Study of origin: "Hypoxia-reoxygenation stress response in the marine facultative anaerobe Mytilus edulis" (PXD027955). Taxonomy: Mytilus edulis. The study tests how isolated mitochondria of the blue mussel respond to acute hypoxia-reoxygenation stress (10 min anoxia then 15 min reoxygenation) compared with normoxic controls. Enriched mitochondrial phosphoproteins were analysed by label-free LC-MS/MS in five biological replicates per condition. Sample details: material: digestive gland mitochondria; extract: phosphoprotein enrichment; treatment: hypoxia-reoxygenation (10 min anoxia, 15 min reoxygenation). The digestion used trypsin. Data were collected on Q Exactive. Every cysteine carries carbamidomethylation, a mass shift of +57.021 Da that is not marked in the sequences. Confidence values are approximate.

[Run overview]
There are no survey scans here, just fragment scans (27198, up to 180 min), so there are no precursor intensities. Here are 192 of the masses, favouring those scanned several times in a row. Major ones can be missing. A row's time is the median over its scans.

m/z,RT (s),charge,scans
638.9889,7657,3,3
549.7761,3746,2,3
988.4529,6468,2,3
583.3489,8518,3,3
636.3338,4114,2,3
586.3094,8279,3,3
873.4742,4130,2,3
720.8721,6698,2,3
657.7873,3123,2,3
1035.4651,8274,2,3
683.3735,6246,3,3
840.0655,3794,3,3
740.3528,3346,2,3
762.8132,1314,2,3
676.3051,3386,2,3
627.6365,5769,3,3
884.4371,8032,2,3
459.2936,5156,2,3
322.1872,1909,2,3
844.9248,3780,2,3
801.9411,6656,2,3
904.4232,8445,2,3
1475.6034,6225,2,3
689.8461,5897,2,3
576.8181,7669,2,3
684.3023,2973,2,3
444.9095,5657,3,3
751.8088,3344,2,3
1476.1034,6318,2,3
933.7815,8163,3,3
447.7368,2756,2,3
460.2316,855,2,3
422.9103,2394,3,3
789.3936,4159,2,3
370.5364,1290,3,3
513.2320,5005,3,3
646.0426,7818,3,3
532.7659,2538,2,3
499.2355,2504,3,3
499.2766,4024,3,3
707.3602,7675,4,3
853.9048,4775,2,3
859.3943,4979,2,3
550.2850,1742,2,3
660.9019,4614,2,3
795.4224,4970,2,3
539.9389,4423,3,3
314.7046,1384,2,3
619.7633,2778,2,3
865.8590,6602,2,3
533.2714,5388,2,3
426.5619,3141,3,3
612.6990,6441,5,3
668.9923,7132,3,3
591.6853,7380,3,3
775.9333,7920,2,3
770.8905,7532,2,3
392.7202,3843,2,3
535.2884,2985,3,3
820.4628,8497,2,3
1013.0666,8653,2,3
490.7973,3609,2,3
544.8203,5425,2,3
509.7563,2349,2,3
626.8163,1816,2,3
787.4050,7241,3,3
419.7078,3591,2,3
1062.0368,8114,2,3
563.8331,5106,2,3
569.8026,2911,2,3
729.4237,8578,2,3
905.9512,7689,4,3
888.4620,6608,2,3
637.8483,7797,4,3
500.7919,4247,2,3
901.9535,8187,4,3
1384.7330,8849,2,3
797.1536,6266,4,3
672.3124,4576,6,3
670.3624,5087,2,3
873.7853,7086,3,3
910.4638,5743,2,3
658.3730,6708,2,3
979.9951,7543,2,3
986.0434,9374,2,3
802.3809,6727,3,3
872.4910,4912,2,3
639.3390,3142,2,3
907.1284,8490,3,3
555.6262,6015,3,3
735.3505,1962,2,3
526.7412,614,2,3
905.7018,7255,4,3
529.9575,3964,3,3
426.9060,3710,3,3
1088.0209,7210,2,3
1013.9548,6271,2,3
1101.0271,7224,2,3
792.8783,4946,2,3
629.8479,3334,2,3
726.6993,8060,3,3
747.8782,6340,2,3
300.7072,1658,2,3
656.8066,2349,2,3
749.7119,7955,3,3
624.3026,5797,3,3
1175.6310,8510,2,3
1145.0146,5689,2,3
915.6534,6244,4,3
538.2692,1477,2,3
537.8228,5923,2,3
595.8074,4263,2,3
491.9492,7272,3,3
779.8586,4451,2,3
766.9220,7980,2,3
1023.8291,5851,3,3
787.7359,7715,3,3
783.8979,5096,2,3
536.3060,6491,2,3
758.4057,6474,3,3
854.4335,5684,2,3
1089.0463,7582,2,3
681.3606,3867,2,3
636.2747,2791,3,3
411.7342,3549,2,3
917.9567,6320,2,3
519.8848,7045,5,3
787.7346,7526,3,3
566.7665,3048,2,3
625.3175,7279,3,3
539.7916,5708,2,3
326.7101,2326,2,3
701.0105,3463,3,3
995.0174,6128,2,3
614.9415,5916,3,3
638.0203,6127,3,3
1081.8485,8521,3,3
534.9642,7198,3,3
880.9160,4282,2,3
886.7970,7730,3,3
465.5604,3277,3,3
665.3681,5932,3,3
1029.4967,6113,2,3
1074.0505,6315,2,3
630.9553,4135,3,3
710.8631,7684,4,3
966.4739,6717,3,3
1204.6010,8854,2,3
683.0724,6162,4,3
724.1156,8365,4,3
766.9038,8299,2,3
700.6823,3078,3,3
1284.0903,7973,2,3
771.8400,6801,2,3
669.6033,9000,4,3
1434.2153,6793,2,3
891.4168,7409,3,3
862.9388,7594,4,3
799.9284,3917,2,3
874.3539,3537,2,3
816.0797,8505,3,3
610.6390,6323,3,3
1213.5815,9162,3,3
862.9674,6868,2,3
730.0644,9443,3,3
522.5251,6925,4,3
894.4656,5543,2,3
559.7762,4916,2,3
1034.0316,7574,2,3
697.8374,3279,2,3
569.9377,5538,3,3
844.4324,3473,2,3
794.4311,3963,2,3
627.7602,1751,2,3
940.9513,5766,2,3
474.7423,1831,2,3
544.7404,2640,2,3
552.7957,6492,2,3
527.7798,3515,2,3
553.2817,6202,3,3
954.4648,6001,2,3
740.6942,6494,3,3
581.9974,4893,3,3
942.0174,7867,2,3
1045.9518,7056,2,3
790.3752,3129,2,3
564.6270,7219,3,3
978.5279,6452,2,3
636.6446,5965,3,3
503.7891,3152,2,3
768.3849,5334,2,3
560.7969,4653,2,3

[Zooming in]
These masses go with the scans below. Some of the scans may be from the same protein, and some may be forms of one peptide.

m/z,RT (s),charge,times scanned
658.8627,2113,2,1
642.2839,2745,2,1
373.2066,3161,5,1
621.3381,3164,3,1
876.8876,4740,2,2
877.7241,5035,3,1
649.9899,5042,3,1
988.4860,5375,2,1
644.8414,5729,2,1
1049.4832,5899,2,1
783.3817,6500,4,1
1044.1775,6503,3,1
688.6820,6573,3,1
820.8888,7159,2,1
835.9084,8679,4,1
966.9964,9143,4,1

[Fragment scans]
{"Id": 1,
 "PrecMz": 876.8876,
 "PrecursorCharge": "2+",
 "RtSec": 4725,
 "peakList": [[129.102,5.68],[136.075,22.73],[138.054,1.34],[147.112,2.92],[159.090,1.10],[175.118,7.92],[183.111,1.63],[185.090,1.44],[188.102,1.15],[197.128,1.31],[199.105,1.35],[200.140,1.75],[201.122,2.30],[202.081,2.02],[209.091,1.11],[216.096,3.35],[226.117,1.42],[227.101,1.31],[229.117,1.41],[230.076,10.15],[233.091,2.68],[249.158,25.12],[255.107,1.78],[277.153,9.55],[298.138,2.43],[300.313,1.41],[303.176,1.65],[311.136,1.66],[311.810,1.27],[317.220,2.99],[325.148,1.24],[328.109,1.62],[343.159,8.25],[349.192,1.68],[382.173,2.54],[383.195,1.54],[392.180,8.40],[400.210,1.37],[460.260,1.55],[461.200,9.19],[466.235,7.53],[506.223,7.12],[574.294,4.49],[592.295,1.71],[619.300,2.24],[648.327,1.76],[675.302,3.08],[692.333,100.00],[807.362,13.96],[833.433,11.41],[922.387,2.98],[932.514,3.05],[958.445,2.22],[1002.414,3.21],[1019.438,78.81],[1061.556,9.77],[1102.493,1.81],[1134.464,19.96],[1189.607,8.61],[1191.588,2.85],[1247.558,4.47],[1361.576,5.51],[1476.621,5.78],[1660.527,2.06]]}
Marked peaks:
- 175.118: y1 +R
- 303.176: y2 +Q
- 466.235: y3 +Y
- 692.333: y5 +PE
- 807.362: y6 +D
- 922.387: y7 +D
- 1019.438: y8 +P
- 1134.464: y9 +D
- 1247.558: y10 +I
- 1476.621: y12 +DN
- 277.153: b2 +YI
- 392.180: b3 +D
- 506.223: b4 +N
- 619.300: b5 +I
- 675.302: y5-NH3
- 1002.414: y8-NH3
- 249.158: a2
- 199.105: PE-CO internal
- 201.122: ID-CO internal
- 202.081: DN-CO internal
- 209.091: PE-H2O internal
- 227.101: PE internal
- 229.117: ID internal
- 230.076: DN internal
- 343.159: IDN internal
- 136.075: imm(Y)
Rank 1: YIDNIDPDDPEYQR (99%)

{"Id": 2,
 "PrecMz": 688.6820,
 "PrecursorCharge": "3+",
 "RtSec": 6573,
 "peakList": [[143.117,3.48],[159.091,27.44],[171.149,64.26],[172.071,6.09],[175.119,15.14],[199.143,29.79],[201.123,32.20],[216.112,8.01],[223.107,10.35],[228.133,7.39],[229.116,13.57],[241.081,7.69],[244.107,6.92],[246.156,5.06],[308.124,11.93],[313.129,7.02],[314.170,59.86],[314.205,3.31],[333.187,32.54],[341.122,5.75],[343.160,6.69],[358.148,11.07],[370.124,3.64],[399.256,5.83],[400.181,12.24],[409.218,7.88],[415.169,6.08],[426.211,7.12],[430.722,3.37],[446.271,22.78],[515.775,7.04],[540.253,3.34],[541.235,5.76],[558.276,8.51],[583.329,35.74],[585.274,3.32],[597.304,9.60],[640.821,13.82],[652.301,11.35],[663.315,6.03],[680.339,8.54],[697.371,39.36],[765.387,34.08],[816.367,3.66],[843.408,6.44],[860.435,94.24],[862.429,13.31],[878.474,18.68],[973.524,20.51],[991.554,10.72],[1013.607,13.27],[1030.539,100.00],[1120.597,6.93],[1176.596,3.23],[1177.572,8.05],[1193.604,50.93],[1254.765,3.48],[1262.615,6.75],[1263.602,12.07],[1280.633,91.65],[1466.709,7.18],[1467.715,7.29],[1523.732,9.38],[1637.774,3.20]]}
Marked peaks:
- 175.119: y1 +R
- 246.156: y2 +A
- 333.187: y3 +S
- 446.271: y4 +I
- 583.329: y5 +H
- 697.371: y6 +N
- 860.435: y7 +Y
- 430.722: y7²⁺
- 973.524: y8 +I
- 1030.539: y9 +G
- 515.775: y9²⁺
- 1193.604: y10 +Y
- 597.304: y10²⁺
- 1280.633: y11 +S
- 640.821: y11²⁺
- 1466.709: y12 +W
- 1523.732: y13 +G
- 1637.774: y14 +N
- 199.143: b2 +VV
- 314.170: b3 +D
- 680.339: y6-NH3
- 843.408: y7-NH3
- 1262.615: y11-H2O
- 1263.602: y11-NH3
- 171.149: a2
- 172.071: NG internal
- 201.123: IS internal
- 216.112: GW-CO internal
- 228.133: LN internal
- 229.116: DL internal
- 244.107: GW internal
- 308.124: SYG internal
- 343.160: DLN internal
- 358.148: NGW internal
- 400.181: DLNG internal
- 409.218: HISA internal
- 415.169: YNH internal
- 159.091: imm(W)
- 1467.715: y12 isotope
Rank 1: VVDLNGWSYGIYNHISAR (99%)

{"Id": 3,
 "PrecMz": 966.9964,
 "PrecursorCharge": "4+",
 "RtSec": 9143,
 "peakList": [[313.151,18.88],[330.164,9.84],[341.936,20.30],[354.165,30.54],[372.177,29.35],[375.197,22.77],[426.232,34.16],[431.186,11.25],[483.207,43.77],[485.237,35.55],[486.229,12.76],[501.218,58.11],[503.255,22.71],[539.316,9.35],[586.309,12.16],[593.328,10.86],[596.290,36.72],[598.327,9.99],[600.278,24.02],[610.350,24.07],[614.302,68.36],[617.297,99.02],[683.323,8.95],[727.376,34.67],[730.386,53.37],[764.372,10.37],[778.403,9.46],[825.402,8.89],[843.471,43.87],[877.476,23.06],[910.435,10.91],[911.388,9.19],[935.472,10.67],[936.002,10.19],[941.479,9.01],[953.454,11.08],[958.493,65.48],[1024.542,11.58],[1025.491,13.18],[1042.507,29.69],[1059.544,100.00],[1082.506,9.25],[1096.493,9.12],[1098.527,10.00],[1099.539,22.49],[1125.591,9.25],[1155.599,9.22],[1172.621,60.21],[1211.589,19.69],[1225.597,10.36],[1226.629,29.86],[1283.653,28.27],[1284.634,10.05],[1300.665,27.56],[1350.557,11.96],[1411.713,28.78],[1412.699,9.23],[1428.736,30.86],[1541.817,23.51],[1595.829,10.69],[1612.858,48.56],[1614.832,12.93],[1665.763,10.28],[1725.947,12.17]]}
Marked peaks:
- 375.197: y3 +NNK
- 503.255: y4 +Q
- 617.297: y5 +N
- 730.386: y6 +L
- 843.471: y7 +L
- 958.493: y8 +D
- 1059.544: y9 +T
- 1172.621: y10 +I
- 1428.736: y12 +QQ
- 1541.817: y13 +L
- 1612.858: y14 +A
- 1725.947: y15 +I
- 1283.653: y23²⁺
- 372.177: b3 +ELE
- 501.218: b4 +E
- 614.302: b5 +I
- 727.376: b6 +I
- 1098.527: b9 +NEQ
- 486.229: y4-NH3
- 600.278: y5-NH3
- 1042.507: y9-NH3
- 1155.599: y10-NH3
- 1411.713: y12-NH3
- 1595.829: y14-NH3
- 354.165: b3-H2O
- 483.207: b4-H2O
- 596.290: b5-H2O
- 586.309: a5
- 313.151: PTN internal
- 330.164: ISE internal
- 426.232: PTNL internal
- 485.237: INEQ internal
- 539.316: PTNLI internal
- 610.350: PTNLIA internal
- 1099.539: b9 isotope
Rank 1: ELEEIINEQISEGNDPTNLIALQQITDLLNQNNK selected as M+1 (75%); else ELEEIINEQISEGN[Deamidated]DPTNLIALQQITDLLNQNNK (10%); else ELEEIINEQISEGNDPTN[Deamidated]LIALQQITDLLNQNNK (10%)

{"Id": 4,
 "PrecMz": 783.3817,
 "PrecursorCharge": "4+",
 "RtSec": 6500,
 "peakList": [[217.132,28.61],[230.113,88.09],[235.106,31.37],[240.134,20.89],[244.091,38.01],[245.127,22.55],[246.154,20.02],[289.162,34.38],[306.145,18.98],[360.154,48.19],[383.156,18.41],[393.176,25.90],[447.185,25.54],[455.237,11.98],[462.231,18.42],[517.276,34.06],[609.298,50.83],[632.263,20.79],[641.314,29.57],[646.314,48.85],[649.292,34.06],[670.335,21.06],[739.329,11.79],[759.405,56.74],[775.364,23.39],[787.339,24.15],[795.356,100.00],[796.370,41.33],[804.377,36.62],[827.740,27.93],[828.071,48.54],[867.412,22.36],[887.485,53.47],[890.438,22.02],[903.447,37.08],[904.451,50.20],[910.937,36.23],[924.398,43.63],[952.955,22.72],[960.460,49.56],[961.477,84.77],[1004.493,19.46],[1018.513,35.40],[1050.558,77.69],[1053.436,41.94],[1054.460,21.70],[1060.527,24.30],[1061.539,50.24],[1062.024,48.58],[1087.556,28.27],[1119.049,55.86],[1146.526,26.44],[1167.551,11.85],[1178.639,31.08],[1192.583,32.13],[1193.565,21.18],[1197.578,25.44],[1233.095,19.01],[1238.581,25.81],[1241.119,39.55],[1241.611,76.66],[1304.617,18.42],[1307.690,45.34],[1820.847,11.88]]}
Marked peaks:
- 289.162: y2 +NR
- 517.276: y4 +VE
- 646.314: y5 +E
- 759.405: y6 +I
- 887.485: y7 +K
- 1050.558: y8 +Y
- 1178.639: y9 +K
- 1307.690: y10 +E
- 904.451: y14²⁺
- 961.477: y15²⁺ +N
- 641.314: y15³⁺
- 1061.539: y17²⁺ +SI
- 1119.049: y18²⁺ +D
- 1192.583: y19²⁺ +F
- 1241.119: y20²⁺ +P
- 827.740: y20³⁺
- 230.113: b2 +TQ
- 393.176: b3 +Y
- 649.292: b6 +AAN
- 952.955: y15-NH3²⁺
- 447.185: b4-NH3
- 632.263: b6-NH3
- 217.132: PF-CO internal
- 235.106: YA internal
- 244.091: NE internal
- 245.127: PF internal
- 306.145: YAA internal
- 360.154: PFD internal
- 828.071: y20³⁺ isotope
- 1241.611: y20²⁺ isotope
Rank 1: TQYAANPFDSINEEEIEKYKIEVENR selected as M+1 (99%)

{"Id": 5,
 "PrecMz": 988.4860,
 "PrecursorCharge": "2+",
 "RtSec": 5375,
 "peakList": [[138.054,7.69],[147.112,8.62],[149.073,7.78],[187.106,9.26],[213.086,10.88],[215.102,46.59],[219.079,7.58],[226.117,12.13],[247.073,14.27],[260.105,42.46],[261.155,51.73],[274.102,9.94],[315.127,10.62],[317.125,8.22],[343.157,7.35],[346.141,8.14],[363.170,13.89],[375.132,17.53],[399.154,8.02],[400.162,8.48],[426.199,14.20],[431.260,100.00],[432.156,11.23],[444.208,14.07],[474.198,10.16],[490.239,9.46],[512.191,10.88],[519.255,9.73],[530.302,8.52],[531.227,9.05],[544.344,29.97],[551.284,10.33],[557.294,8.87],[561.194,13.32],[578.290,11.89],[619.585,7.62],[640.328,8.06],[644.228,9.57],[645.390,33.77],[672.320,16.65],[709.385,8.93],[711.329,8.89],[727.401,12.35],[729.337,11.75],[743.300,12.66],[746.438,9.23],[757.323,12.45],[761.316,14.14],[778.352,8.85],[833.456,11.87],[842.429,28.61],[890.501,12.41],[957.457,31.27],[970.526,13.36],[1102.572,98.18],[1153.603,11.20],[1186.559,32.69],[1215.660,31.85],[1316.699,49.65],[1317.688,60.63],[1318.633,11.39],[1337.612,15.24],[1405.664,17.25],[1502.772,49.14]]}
Marked peaks:
- 147.112: y1 +K
- 261.155: y2 +N
- 431.260: y4 +GI
- 544.344: y5 +L
- 645.390: y6 +T
- 746.438: y7 +T
- 833.456: y8 +S
- 890.501: y9 +G
- 1102.572: y11 +DP
- 1215.660: y12 +I
- 1316.699: y13 +T
- 1502.772: y15 +GE
- 215.102: b2 +VD
- 346.141: b3 +M
- 474.198: b4 +Q
- 531.227: b5 +G
- 761.316: b7 +ET
- 970.526: y10-NH3
- 743.300: b7-H2O
- 187.106: a2
- 213.086: DP internal
- 219.079: DM-CO internal
- 247.073: DM internal
- 260.105: MQ internal
- 315.127: QGE internal
- 317.125: MQG internal
- 343.157: PGST internal
- 375.132: DMQ internal
- 432.156: DMQG internal
- 444.208: PGSTT internal
- 557.294: PGSTTL internal
Rank 1: VDMQGETIDPGSTTLGINK (99%)

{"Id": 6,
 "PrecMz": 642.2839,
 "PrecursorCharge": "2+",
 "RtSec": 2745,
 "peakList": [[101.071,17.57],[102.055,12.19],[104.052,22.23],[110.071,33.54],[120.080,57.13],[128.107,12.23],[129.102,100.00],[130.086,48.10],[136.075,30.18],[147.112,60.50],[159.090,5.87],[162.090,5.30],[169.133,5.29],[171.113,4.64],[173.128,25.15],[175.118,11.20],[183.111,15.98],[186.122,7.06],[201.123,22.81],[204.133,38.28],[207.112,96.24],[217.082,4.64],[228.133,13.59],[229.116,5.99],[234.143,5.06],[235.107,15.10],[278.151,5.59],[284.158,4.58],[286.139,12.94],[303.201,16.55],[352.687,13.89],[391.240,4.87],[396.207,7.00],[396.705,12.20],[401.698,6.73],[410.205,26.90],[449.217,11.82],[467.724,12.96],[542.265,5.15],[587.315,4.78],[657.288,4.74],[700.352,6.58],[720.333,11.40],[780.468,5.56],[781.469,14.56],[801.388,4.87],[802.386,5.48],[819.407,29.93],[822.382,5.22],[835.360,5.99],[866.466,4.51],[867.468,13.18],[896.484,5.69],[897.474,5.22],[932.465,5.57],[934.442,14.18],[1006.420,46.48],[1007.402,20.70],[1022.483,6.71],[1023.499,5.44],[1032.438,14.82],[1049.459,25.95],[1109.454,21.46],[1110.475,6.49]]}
Marked peaks:
- 147.112: y1 +K
- 278.151: y2 +M
- 449.217: y4 +GN
- 819.407: y7 +VRD
- 410.205: y7²⁺
- 934.442: y8 +D
- 467.724: y8²⁺
- 1049.459: y9 +D
- 235.107: b2 +SF
- 720.333: b6
- 835.360: b7 +D
- 1006.420: b9 +GN
- 129.102: y1-H2O
- 130.086: y1-NH3
- 801.388: y7-H2O
- 802.386: y7-NH3
- 401.698: y7-NH3²⁺
- 1032.438: y9-NH3
- 207.112: a2
- 104.052: imm(M)
- 120.080: imm(F)
Rank 1: SFDDVRDGNMK (90%)

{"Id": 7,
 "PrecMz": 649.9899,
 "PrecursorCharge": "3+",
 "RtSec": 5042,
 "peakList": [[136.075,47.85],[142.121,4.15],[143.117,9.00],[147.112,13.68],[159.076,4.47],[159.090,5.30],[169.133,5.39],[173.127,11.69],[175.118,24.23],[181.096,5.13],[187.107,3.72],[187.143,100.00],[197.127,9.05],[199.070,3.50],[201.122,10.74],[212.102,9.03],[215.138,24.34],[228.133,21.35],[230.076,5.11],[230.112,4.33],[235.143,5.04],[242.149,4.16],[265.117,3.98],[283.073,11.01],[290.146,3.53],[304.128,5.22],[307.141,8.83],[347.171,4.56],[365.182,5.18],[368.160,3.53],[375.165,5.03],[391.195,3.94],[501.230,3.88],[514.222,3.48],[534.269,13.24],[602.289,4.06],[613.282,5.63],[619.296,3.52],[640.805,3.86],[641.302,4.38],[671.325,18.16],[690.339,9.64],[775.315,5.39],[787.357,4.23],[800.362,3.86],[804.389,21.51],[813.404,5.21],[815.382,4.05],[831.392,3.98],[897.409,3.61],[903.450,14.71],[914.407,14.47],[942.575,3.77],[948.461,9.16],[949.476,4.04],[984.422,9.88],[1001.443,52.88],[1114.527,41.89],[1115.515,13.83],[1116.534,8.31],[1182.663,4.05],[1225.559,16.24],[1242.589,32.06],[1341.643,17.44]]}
Marked peaks:
- 175.118: y1 +R
- 290.146: y2 +D
- 534.269: y4 +LM
- 671.325: y5 +H
- 800.362: y6 +E
- 914.407: y7 +N
- 1001.443: y8 +S
- 501.230: y8²⁺
- 1114.527: y9 +I
- 1242.589: y10 +Q
- 1341.643: y11 +V
- 215.138: b2 +TI
- 984.422: y8-NH3
- 1225.559: y10-NH3
- 613.282: y10-NH3²⁺
- 197.127: b2-H2O
- 187.143: a2
- 159.076: GT internal
- 173.127: IS-CO internal
- 201.122: IS internal
- 212.102: AGT-H2O internal
- 228.133: VQ internal
- 230.112: AGT internal
- 242.149: QI internal
- 265.117: TY internal
- 391.195: YVQ internal
- 136.075: imm(Y)
Rank 1: TIAGTYVQISNEHLMDR (99%)

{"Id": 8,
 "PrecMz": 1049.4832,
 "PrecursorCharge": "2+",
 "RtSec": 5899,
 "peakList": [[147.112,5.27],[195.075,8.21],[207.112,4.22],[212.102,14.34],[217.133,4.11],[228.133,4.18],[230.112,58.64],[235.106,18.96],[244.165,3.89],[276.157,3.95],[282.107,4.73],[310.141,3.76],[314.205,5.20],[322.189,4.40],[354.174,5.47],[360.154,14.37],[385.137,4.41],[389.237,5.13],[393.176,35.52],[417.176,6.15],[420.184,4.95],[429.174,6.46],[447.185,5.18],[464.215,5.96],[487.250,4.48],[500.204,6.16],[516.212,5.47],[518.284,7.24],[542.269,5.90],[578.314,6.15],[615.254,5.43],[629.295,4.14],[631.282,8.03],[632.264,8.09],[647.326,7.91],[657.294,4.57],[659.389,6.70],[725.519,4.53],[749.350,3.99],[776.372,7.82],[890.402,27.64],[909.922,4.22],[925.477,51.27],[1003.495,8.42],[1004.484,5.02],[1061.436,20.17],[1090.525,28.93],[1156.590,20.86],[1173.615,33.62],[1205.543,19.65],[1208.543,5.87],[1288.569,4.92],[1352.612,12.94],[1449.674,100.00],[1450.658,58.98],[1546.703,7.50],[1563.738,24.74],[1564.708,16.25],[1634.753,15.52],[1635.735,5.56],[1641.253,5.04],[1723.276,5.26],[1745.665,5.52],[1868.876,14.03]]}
Marked peaks:
- 147.112: y1 +K
- 276.157: y2 +E
- 389.237: y3 +I
- 518.284: y4 +E
- 647.326: y5 +E
- 776.372: y6 +E
- 890.402: y7 +N
- 1003.495: y8 +I
- 1090.525: y9 +S
- 1205.543: y10 +D
- 1352.612: y11 +F
- 1449.674: y12 +P
- 1563.738: y13 +N
- 1634.753: y14 +A
- 1868.876: y16 +YA
- 230.112: b2 +TQ
- 393.176: b3 +Y
- 464.215: b4 +A
- 1208.543: b11
- 1546.703: y13-NH3
- 212.102: b2-H2O
- 447.185: b4-NH3
- 631.282: b6-H2O
- 632.264: b6-NH3
- 207.112: YA-CO internal
- 228.133: IN internal
- 235.106: YA internal
- 360.154: PFD internal
- 420.184: YAAN internal
Rank 1: TQYAANPFDSINEEEIEK (99%)

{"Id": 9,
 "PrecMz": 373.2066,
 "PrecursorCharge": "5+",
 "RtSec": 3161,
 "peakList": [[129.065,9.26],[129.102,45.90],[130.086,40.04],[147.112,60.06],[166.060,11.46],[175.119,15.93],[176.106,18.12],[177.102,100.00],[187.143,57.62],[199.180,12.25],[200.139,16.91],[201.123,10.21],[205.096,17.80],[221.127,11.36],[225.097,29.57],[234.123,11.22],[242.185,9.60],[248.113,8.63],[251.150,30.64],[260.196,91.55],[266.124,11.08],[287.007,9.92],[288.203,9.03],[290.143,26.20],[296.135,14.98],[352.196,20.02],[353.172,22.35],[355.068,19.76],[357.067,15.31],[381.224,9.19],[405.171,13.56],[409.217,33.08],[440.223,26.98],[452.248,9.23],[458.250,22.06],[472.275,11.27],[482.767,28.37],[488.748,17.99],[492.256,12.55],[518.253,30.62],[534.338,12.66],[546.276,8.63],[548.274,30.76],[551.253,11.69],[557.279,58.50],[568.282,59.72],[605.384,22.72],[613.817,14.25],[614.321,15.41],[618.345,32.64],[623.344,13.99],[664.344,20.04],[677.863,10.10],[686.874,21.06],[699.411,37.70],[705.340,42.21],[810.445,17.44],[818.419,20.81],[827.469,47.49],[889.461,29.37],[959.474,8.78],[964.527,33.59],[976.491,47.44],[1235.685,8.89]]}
Marked peaks:
- 147.112: y1 +K
- 260.196: y2 +I
- 472.275: y4 +PD
- 699.411: y6 +AR
- 827.469: y7 +Q
- 964.527: y8 +H
- 482.767: y8²⁺
- 1235.685: y11 +SAI
- 618.345: y11²⁺
- 686.874: y12²⁺ +H
- 458.250: y12³⁺
- 129.065: b2 +AG
- 129.102: y1-H2O
- 130.086: y1-NH3
- 242.185: y2-H2O
- 810.445: y7-NH3
- 677.863: y12-H2O²⁺
- 296.135: HSA internal
- 352.196: TLH internal
- 409.217: LHSA internal
- 440.223: ARPD internal
Rank 1: AGFTLHSAIHQARPDIK (99%)

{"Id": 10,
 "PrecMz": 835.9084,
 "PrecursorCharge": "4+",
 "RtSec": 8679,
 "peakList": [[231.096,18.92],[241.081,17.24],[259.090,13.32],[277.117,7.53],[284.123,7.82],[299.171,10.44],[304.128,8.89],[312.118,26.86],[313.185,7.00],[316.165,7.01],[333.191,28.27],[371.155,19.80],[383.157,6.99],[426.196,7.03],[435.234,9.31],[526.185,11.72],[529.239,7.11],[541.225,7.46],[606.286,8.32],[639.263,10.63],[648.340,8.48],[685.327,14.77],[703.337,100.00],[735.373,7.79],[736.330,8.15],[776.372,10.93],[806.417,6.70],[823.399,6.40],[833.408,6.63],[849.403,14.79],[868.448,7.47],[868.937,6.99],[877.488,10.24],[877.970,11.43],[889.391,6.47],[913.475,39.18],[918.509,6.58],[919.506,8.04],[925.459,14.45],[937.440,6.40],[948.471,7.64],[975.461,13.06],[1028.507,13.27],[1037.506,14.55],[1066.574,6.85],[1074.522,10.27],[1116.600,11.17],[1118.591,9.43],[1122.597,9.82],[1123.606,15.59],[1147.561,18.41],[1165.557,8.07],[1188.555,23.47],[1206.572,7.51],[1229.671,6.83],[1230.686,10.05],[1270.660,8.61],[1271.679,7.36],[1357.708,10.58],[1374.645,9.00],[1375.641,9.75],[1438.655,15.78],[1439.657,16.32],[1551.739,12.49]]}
Marked peaks:
- 333.191: y2 +WK
- 606.286: y5 +GTD
- 703.337: y6 +P
- 913.475: y8 +PI
- 1028.507: y9 +D
- 1165.557: y10 +H
- 1438.655: y13 +GSE
- 1551.739: y14 +L
- 776.372: y14²⁺
- 925.459: y17²⁺ +NAI
- 259.090: b2 +EE
- 1206.572: b12
- 316.165: y2-NH3
- 685.327: y6-H2O
- 1147.561: y10-H2O
- 241.081: b2-H2O
- 312.118: b3-H2O
- 383.157: b4-H2O
- 541.225: b6-H2O
- 1074.522: b11-H2O
- 1188.555: b12-H2O
- 1374.645: b13-H2O
- 231.096: a2
- 299.171: NAI internal
- 313.185: VVN internal
- 371.155: PGTD internal
- 435.234: PTHV internal
- 648.340: PTHVVN internal
- 1375.641: b13-H2O isotope
- 1439.657: y13 isotope
Rank 1: EEAAGTPTHVVNWVNAILGSEHDPIPGTDWK (90%)

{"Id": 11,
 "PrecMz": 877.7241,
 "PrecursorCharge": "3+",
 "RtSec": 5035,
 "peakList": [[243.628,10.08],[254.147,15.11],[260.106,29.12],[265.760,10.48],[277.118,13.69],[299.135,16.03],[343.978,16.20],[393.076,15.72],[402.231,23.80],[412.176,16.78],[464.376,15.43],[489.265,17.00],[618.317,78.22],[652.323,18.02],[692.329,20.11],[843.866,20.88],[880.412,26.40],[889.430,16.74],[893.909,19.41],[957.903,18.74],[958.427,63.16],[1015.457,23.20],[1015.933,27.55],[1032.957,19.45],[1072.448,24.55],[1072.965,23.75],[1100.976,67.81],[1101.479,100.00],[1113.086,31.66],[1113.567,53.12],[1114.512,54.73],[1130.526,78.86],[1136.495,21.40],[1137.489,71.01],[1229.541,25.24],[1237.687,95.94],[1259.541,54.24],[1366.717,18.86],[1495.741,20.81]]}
Marked peaks:
- 618.317: y5
- 880.412: y7 +FD
- 1114.512: y9 +AY
- 1229.541: y10 +D
- 843.866: y14²⁺
- 1072.448: y18²⁺
- 1100.976: y19²⁺ +G
- 1136.495: y20²⁺ +A
- 254.147: b3-H2O
- 1101.479: y19²⁺ isotope
Rank 1: LGTSAGNDEVGERDDAYFDNELSR selected as M+1 (90%)

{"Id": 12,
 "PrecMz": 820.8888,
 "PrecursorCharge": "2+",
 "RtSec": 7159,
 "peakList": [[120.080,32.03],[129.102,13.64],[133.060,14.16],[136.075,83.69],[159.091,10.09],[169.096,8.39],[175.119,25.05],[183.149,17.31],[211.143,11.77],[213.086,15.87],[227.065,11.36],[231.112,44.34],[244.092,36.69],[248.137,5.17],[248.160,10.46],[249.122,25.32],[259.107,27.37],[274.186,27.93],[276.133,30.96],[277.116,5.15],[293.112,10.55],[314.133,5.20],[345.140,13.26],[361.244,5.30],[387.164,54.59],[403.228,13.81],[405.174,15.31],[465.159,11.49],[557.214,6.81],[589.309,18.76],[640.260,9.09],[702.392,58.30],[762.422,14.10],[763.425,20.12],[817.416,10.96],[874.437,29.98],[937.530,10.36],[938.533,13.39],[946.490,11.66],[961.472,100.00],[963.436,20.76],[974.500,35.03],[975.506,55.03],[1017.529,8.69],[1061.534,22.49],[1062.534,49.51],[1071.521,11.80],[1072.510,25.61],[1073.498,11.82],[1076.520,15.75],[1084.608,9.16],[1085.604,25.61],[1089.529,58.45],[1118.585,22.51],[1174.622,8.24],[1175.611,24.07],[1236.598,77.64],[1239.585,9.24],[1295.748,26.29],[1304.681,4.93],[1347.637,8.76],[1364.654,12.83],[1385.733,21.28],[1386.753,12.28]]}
Marked peaks:
- 175.119: y1 +R
- 274.186: y2 +V
- 403.228: y3 +E
- 589.309: y4 +W
- 702.392: y5 +L
- 817.416: y6 +D
- 874.437: y7 +G
- 961.472: y8 +S
- 1089.529: y9 +Q
- 1236.598: y10 +F
- 1364.654: y11 +Q
- 277.116: b2 +EF
- 405.174: b3 +Q
- 1071.521: y9-H2O
- 1072.510: y9-NH3
- 1347.637: y11-NH3
- 259.107: b2-H2O
- 387.164: b3-H2O
- 249.122: a2
- 248.137: FQ-CO internal
- 276.133: FQ internal
- 120.080: imm(F)
- 159.091: imm(W)
Rank 1: EFQFQSGDLWEVR (99%)

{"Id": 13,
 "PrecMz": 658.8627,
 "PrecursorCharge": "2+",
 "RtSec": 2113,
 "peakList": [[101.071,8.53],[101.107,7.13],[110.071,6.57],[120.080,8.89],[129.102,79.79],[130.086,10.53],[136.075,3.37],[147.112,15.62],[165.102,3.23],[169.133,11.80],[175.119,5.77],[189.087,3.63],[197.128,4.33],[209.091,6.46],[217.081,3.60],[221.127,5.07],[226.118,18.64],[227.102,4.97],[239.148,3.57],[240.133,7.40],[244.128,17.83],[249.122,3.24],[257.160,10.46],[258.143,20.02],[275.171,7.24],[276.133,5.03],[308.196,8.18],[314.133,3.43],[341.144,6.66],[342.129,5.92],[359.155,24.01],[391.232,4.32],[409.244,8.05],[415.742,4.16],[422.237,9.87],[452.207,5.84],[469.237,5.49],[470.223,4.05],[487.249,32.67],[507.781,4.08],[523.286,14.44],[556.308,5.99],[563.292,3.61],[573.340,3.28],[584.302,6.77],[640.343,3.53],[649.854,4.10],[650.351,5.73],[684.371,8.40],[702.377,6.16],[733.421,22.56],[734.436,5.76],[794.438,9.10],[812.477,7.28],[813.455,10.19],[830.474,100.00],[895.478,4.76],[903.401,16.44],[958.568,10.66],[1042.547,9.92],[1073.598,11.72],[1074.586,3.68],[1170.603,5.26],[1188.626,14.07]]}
Marked peaks:
- 147.112: y1 +K
- 275.171: y2 +Q
- 422.237: y3 +F
- 523.286: y4 +T
- 733.421: y6 +PI
- 830.474: y7 +P
- 415.742: y7²⁺
- 958.568: y8 +K
- 1073.598: y9 +D
- 1188.626: y10 +D
- 244.128: b2 +KD
- 359.155: b3 +D
- 487.249: b4 +K
- 584.302: b5 +P
- 794.438: b7 +PI
- 895.478: b8 +T
- 1042.547: b9 +F
- 1170.603: b10 +Q
- 129.102: y1-H2O
- 130.086: y1-NH3
- 257.160: y2-H2O
- 258.143: y2-NH3
- 226.118: b2-H2O
- 227.102: b2-NH3
- 341.144: b3-H2O
- 342.129: b3-NH3
- 469.237: b4-H2O
- 470.223: b4-NH3
- 101.107: a1
- 556.308: a5
- 649.854: precursor-H2O²⁺
- 650.351: precursor-NH3²⁺
- 221.127: TF-CO internal
- 249.122: TF internal
- 276.133: FQ internal
- 308.196: PPI internal
- 409.244: PPIT internal
- 684.371: PPITFQ internal
- 101.071: imm(Q)
- 120.080: imm(F)
Rank 1: KDDKPPITFQK (99%)

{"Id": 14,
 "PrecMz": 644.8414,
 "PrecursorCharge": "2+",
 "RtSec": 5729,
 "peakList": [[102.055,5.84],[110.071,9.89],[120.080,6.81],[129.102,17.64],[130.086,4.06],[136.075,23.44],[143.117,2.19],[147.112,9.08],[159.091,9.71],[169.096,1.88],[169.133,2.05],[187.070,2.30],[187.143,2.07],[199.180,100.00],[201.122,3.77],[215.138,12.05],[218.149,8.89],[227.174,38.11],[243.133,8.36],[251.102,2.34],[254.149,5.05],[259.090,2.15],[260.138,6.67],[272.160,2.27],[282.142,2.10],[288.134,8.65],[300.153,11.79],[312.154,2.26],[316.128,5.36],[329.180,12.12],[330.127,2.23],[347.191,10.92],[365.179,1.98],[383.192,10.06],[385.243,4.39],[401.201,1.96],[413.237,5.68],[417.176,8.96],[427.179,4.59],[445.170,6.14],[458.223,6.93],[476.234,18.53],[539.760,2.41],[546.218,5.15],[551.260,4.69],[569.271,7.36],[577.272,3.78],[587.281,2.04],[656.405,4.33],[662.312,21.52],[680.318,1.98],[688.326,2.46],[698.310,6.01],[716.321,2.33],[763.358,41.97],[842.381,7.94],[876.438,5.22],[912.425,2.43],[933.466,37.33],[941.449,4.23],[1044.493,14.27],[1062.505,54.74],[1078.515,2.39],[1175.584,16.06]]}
Marked peaks:
- 147.112: y1 +K
- 218.149: y2 +A
- 347.191: y3 +E
- 476.234: y4 +E
- 662.312: y5 +W
- 763.358: y6 +T
- 876.438: y7 +I
- 933.466: y8 +G
- 1062.505: y9 +E
- 1175.584: y10 +L
- 227.174: b2 +IL
- 413.237: b4 +EG
- 129.102: y1-H2O
- 130.086: y1-NH3
- 201.122: y2-NH3
- 329.180: y3-H2O
- 458.223: y4-H2O
- 1044.493: y9-H2O
- 199.180: a2
- 385.243: a4
- 187.070: EG internal
- 187.143: IT-CO internal
- 215.138: IT internal
- 243.133: LE internal
- 254.149: GIT-H2O internal
- 259.090: EE internal
- 260.138: TW-CO internal
- 272.160: GIT internal
- 282.142: LEG-H2O internal
- 288.134: TW internal
- 300.153: LEG internal
- 316.128: WE internal
- 330.127: EEA internal
- 401.201: EGIT internal
- 417.176: TWE internal
- 445.170: WEE internal
- 546.218: TWEE internal
- 102.055: imm(E)
- 159.091: imm(W)
Rank 1: ILEGITWEEAK (99%)

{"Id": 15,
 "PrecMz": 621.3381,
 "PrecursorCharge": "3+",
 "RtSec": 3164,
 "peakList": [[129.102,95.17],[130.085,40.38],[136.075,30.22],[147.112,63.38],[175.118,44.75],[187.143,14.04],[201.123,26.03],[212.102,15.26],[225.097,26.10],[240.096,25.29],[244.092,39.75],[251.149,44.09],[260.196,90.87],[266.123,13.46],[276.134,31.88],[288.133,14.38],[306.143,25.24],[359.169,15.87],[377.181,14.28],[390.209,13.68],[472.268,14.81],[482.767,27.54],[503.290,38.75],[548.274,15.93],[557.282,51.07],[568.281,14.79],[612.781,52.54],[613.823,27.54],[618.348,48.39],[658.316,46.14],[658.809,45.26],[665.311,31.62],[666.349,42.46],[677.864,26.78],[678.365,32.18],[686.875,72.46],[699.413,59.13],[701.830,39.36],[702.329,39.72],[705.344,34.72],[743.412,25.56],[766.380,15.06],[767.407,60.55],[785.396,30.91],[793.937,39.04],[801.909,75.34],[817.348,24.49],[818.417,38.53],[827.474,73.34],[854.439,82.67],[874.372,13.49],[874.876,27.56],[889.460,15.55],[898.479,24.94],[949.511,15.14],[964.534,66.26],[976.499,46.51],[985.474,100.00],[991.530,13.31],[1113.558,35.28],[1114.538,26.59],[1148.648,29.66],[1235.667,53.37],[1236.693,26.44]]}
The same neutral mass as scan 9, at another charge and at about the same time. The peaks in common include that scan's y4, y6, y7, y8, y8²⁺, y11, y11²⁺ and y12²⁺.
Marked peaks:
- 147.112: y1 +K
- 260.196: y2 +I
- 472.268: y4 +PD
- 699.413: y6 +AR
- 827.474: y7 +Q
- 964.534: y8 +H
- 482.767: y8²⁺
- 1148.648: y10 +AI
- 1235.667: y11 +S
- 618.348: y11²⁺
- 686.875: y12²⁺ +H
- 743.412: y13²⁺ +L
- 793.937: y14²⁺ +T
- 276.134: b3 +AGF
- 377.181: b4 +T
- 785.396: b8
- 898.479: b9 +I
- 801.909: b15²⁺
- 129.102: y1-H2O
- 130.085: y1-NH3
- 677.864: y12-H2O²⁺
- 678.365: y12-NH3²⁺
- 359.169: b4-H2O
- 288.133: GFT-H2O internal
- 306.143: GFT internal
Rank 1: AGFTLHSAIHQARPDIK (99%)

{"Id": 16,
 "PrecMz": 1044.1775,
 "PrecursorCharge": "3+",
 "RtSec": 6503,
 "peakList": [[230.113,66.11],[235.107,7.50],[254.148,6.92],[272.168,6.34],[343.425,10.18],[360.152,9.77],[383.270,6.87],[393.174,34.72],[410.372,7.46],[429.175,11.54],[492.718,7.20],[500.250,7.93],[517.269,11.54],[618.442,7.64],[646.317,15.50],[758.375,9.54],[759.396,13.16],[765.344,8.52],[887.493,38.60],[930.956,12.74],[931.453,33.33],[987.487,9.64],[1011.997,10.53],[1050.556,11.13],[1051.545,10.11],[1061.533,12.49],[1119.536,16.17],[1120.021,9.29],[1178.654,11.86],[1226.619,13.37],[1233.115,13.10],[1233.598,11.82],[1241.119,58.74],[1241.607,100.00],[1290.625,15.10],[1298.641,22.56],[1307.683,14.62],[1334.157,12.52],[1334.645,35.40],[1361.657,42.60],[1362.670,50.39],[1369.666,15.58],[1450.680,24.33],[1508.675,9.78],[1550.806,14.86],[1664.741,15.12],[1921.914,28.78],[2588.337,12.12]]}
Marked peaks:
- 517.269: y4
- 646.317: y5 +E
- 759.396: y6 +I
- 887.493: y7 +K
- 1050.556: y8 +Y
- 1178.654: y9 +K
- 1307.683: y10 +E
- 1921.914: y15
- 1061.533: y17²⁺ +SI
- 1241.119: y20²⁺ +PFD
- 1450.680: y24²⁺
- 230.113: b2 +TQ
- 393.174: b3 +Y
- 500.250: y4-NH3
- 1233.598: b21-H2O²⁺
- 360.152: PFD internal
Rank 1: TQYAANPFDSINEEEIEKYKIEVENR selected as M+1 (65%); else TQYAAN[Deamidated]PFDSINEEEIEKYKIEVENR (20%); else TQYAANPFDSIN[Deamidated]EEEIEKYKIEVENR (5%)

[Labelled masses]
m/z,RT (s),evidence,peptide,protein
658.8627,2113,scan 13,KDDKPPITFQK,Calponin-homology (CH) domain-containing protein (A0A8S3VAN8)
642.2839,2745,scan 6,SFDDVRDGNMK,Ig-like domain-containing protein (A0A8S3PXC4)
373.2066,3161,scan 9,AGFTLHSAIHQARPDIK,ADD (A0A8S3QPR8)
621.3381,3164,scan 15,AGFTLHSAIHQARPDIK,ADD (A0A8S3QPR8)
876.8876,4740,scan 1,YIDNIDPDDPEYQR,ADD (A0A8S3QPR8)
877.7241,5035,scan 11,LGTSAGNDEVGERDDAYFDNELSR selected as M+1,Uncharacterized protein (A0A8S3TUS9)
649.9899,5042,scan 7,TIAGTYVQISNEHLMDR,Uncharacterized protein (A0A8S3TUS9)
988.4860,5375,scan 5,VDMQGETIDPGSTTLGINK,ADD (A0A8S3QPR8)
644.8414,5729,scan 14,ILEGITWEEAK,ADD (A0A8S3QPR8)
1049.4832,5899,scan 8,TQYAANPFDSINEEEIEK,ADD (A0A8S3QPR8)
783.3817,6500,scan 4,TQYAANPFDSINEEEIEKYKIEVENR selected as M+1,ADD (A0A8S3QPR8)
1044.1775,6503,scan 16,TQYAANPFDSINEEEIEKYKIEVENR selected as M+1 (uncertain),ADD (A0A8S3QPR8)
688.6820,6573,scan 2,VVDLNGWSYGIYNHISAR,ADD (A0A8S3QPR8)
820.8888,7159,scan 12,EFQFQSGDLWEVR,Calponin-homology (CH) domain-containing protein (A0A8S3VAN8)
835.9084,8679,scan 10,EEAAGTPTHVVNWVNAILGSEHDPIPGTDWK,Calponin-homology (CH) domain-containing protein (A0A8S3VAN8)
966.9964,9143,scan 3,ELEEIINEQISEGNDPTNLIALQQITDLLNQNNK selected as M+1 (uncertain),ADD (A0A8S3QPR8)

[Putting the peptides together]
- Scans 1, 2, 3, 4, 5, 8, 9, 14, 15 and 16: 8 peptides of ADD (MEDL_12448, A0A8S3QPR8). These scans cover residues 16-29, 62-95, 141-158, 186-221, 512-522 and 565-590 of its 744 residues.
- Scans 7 and 11: 2 peptides of Uncharacterized protein (MEDL_49841, A0A8S3TUS9). These scans cover residues 271-294 and 590-606 of its 703 residues.
- Scans 10, 12 and 13: 3 peptides of Calponin-homology (CH) domain-containing protein (MEDL_63466, A0A8S3VAN8). These scans cover residues 25-55, 77-87 and 114-126 of its 164 residues.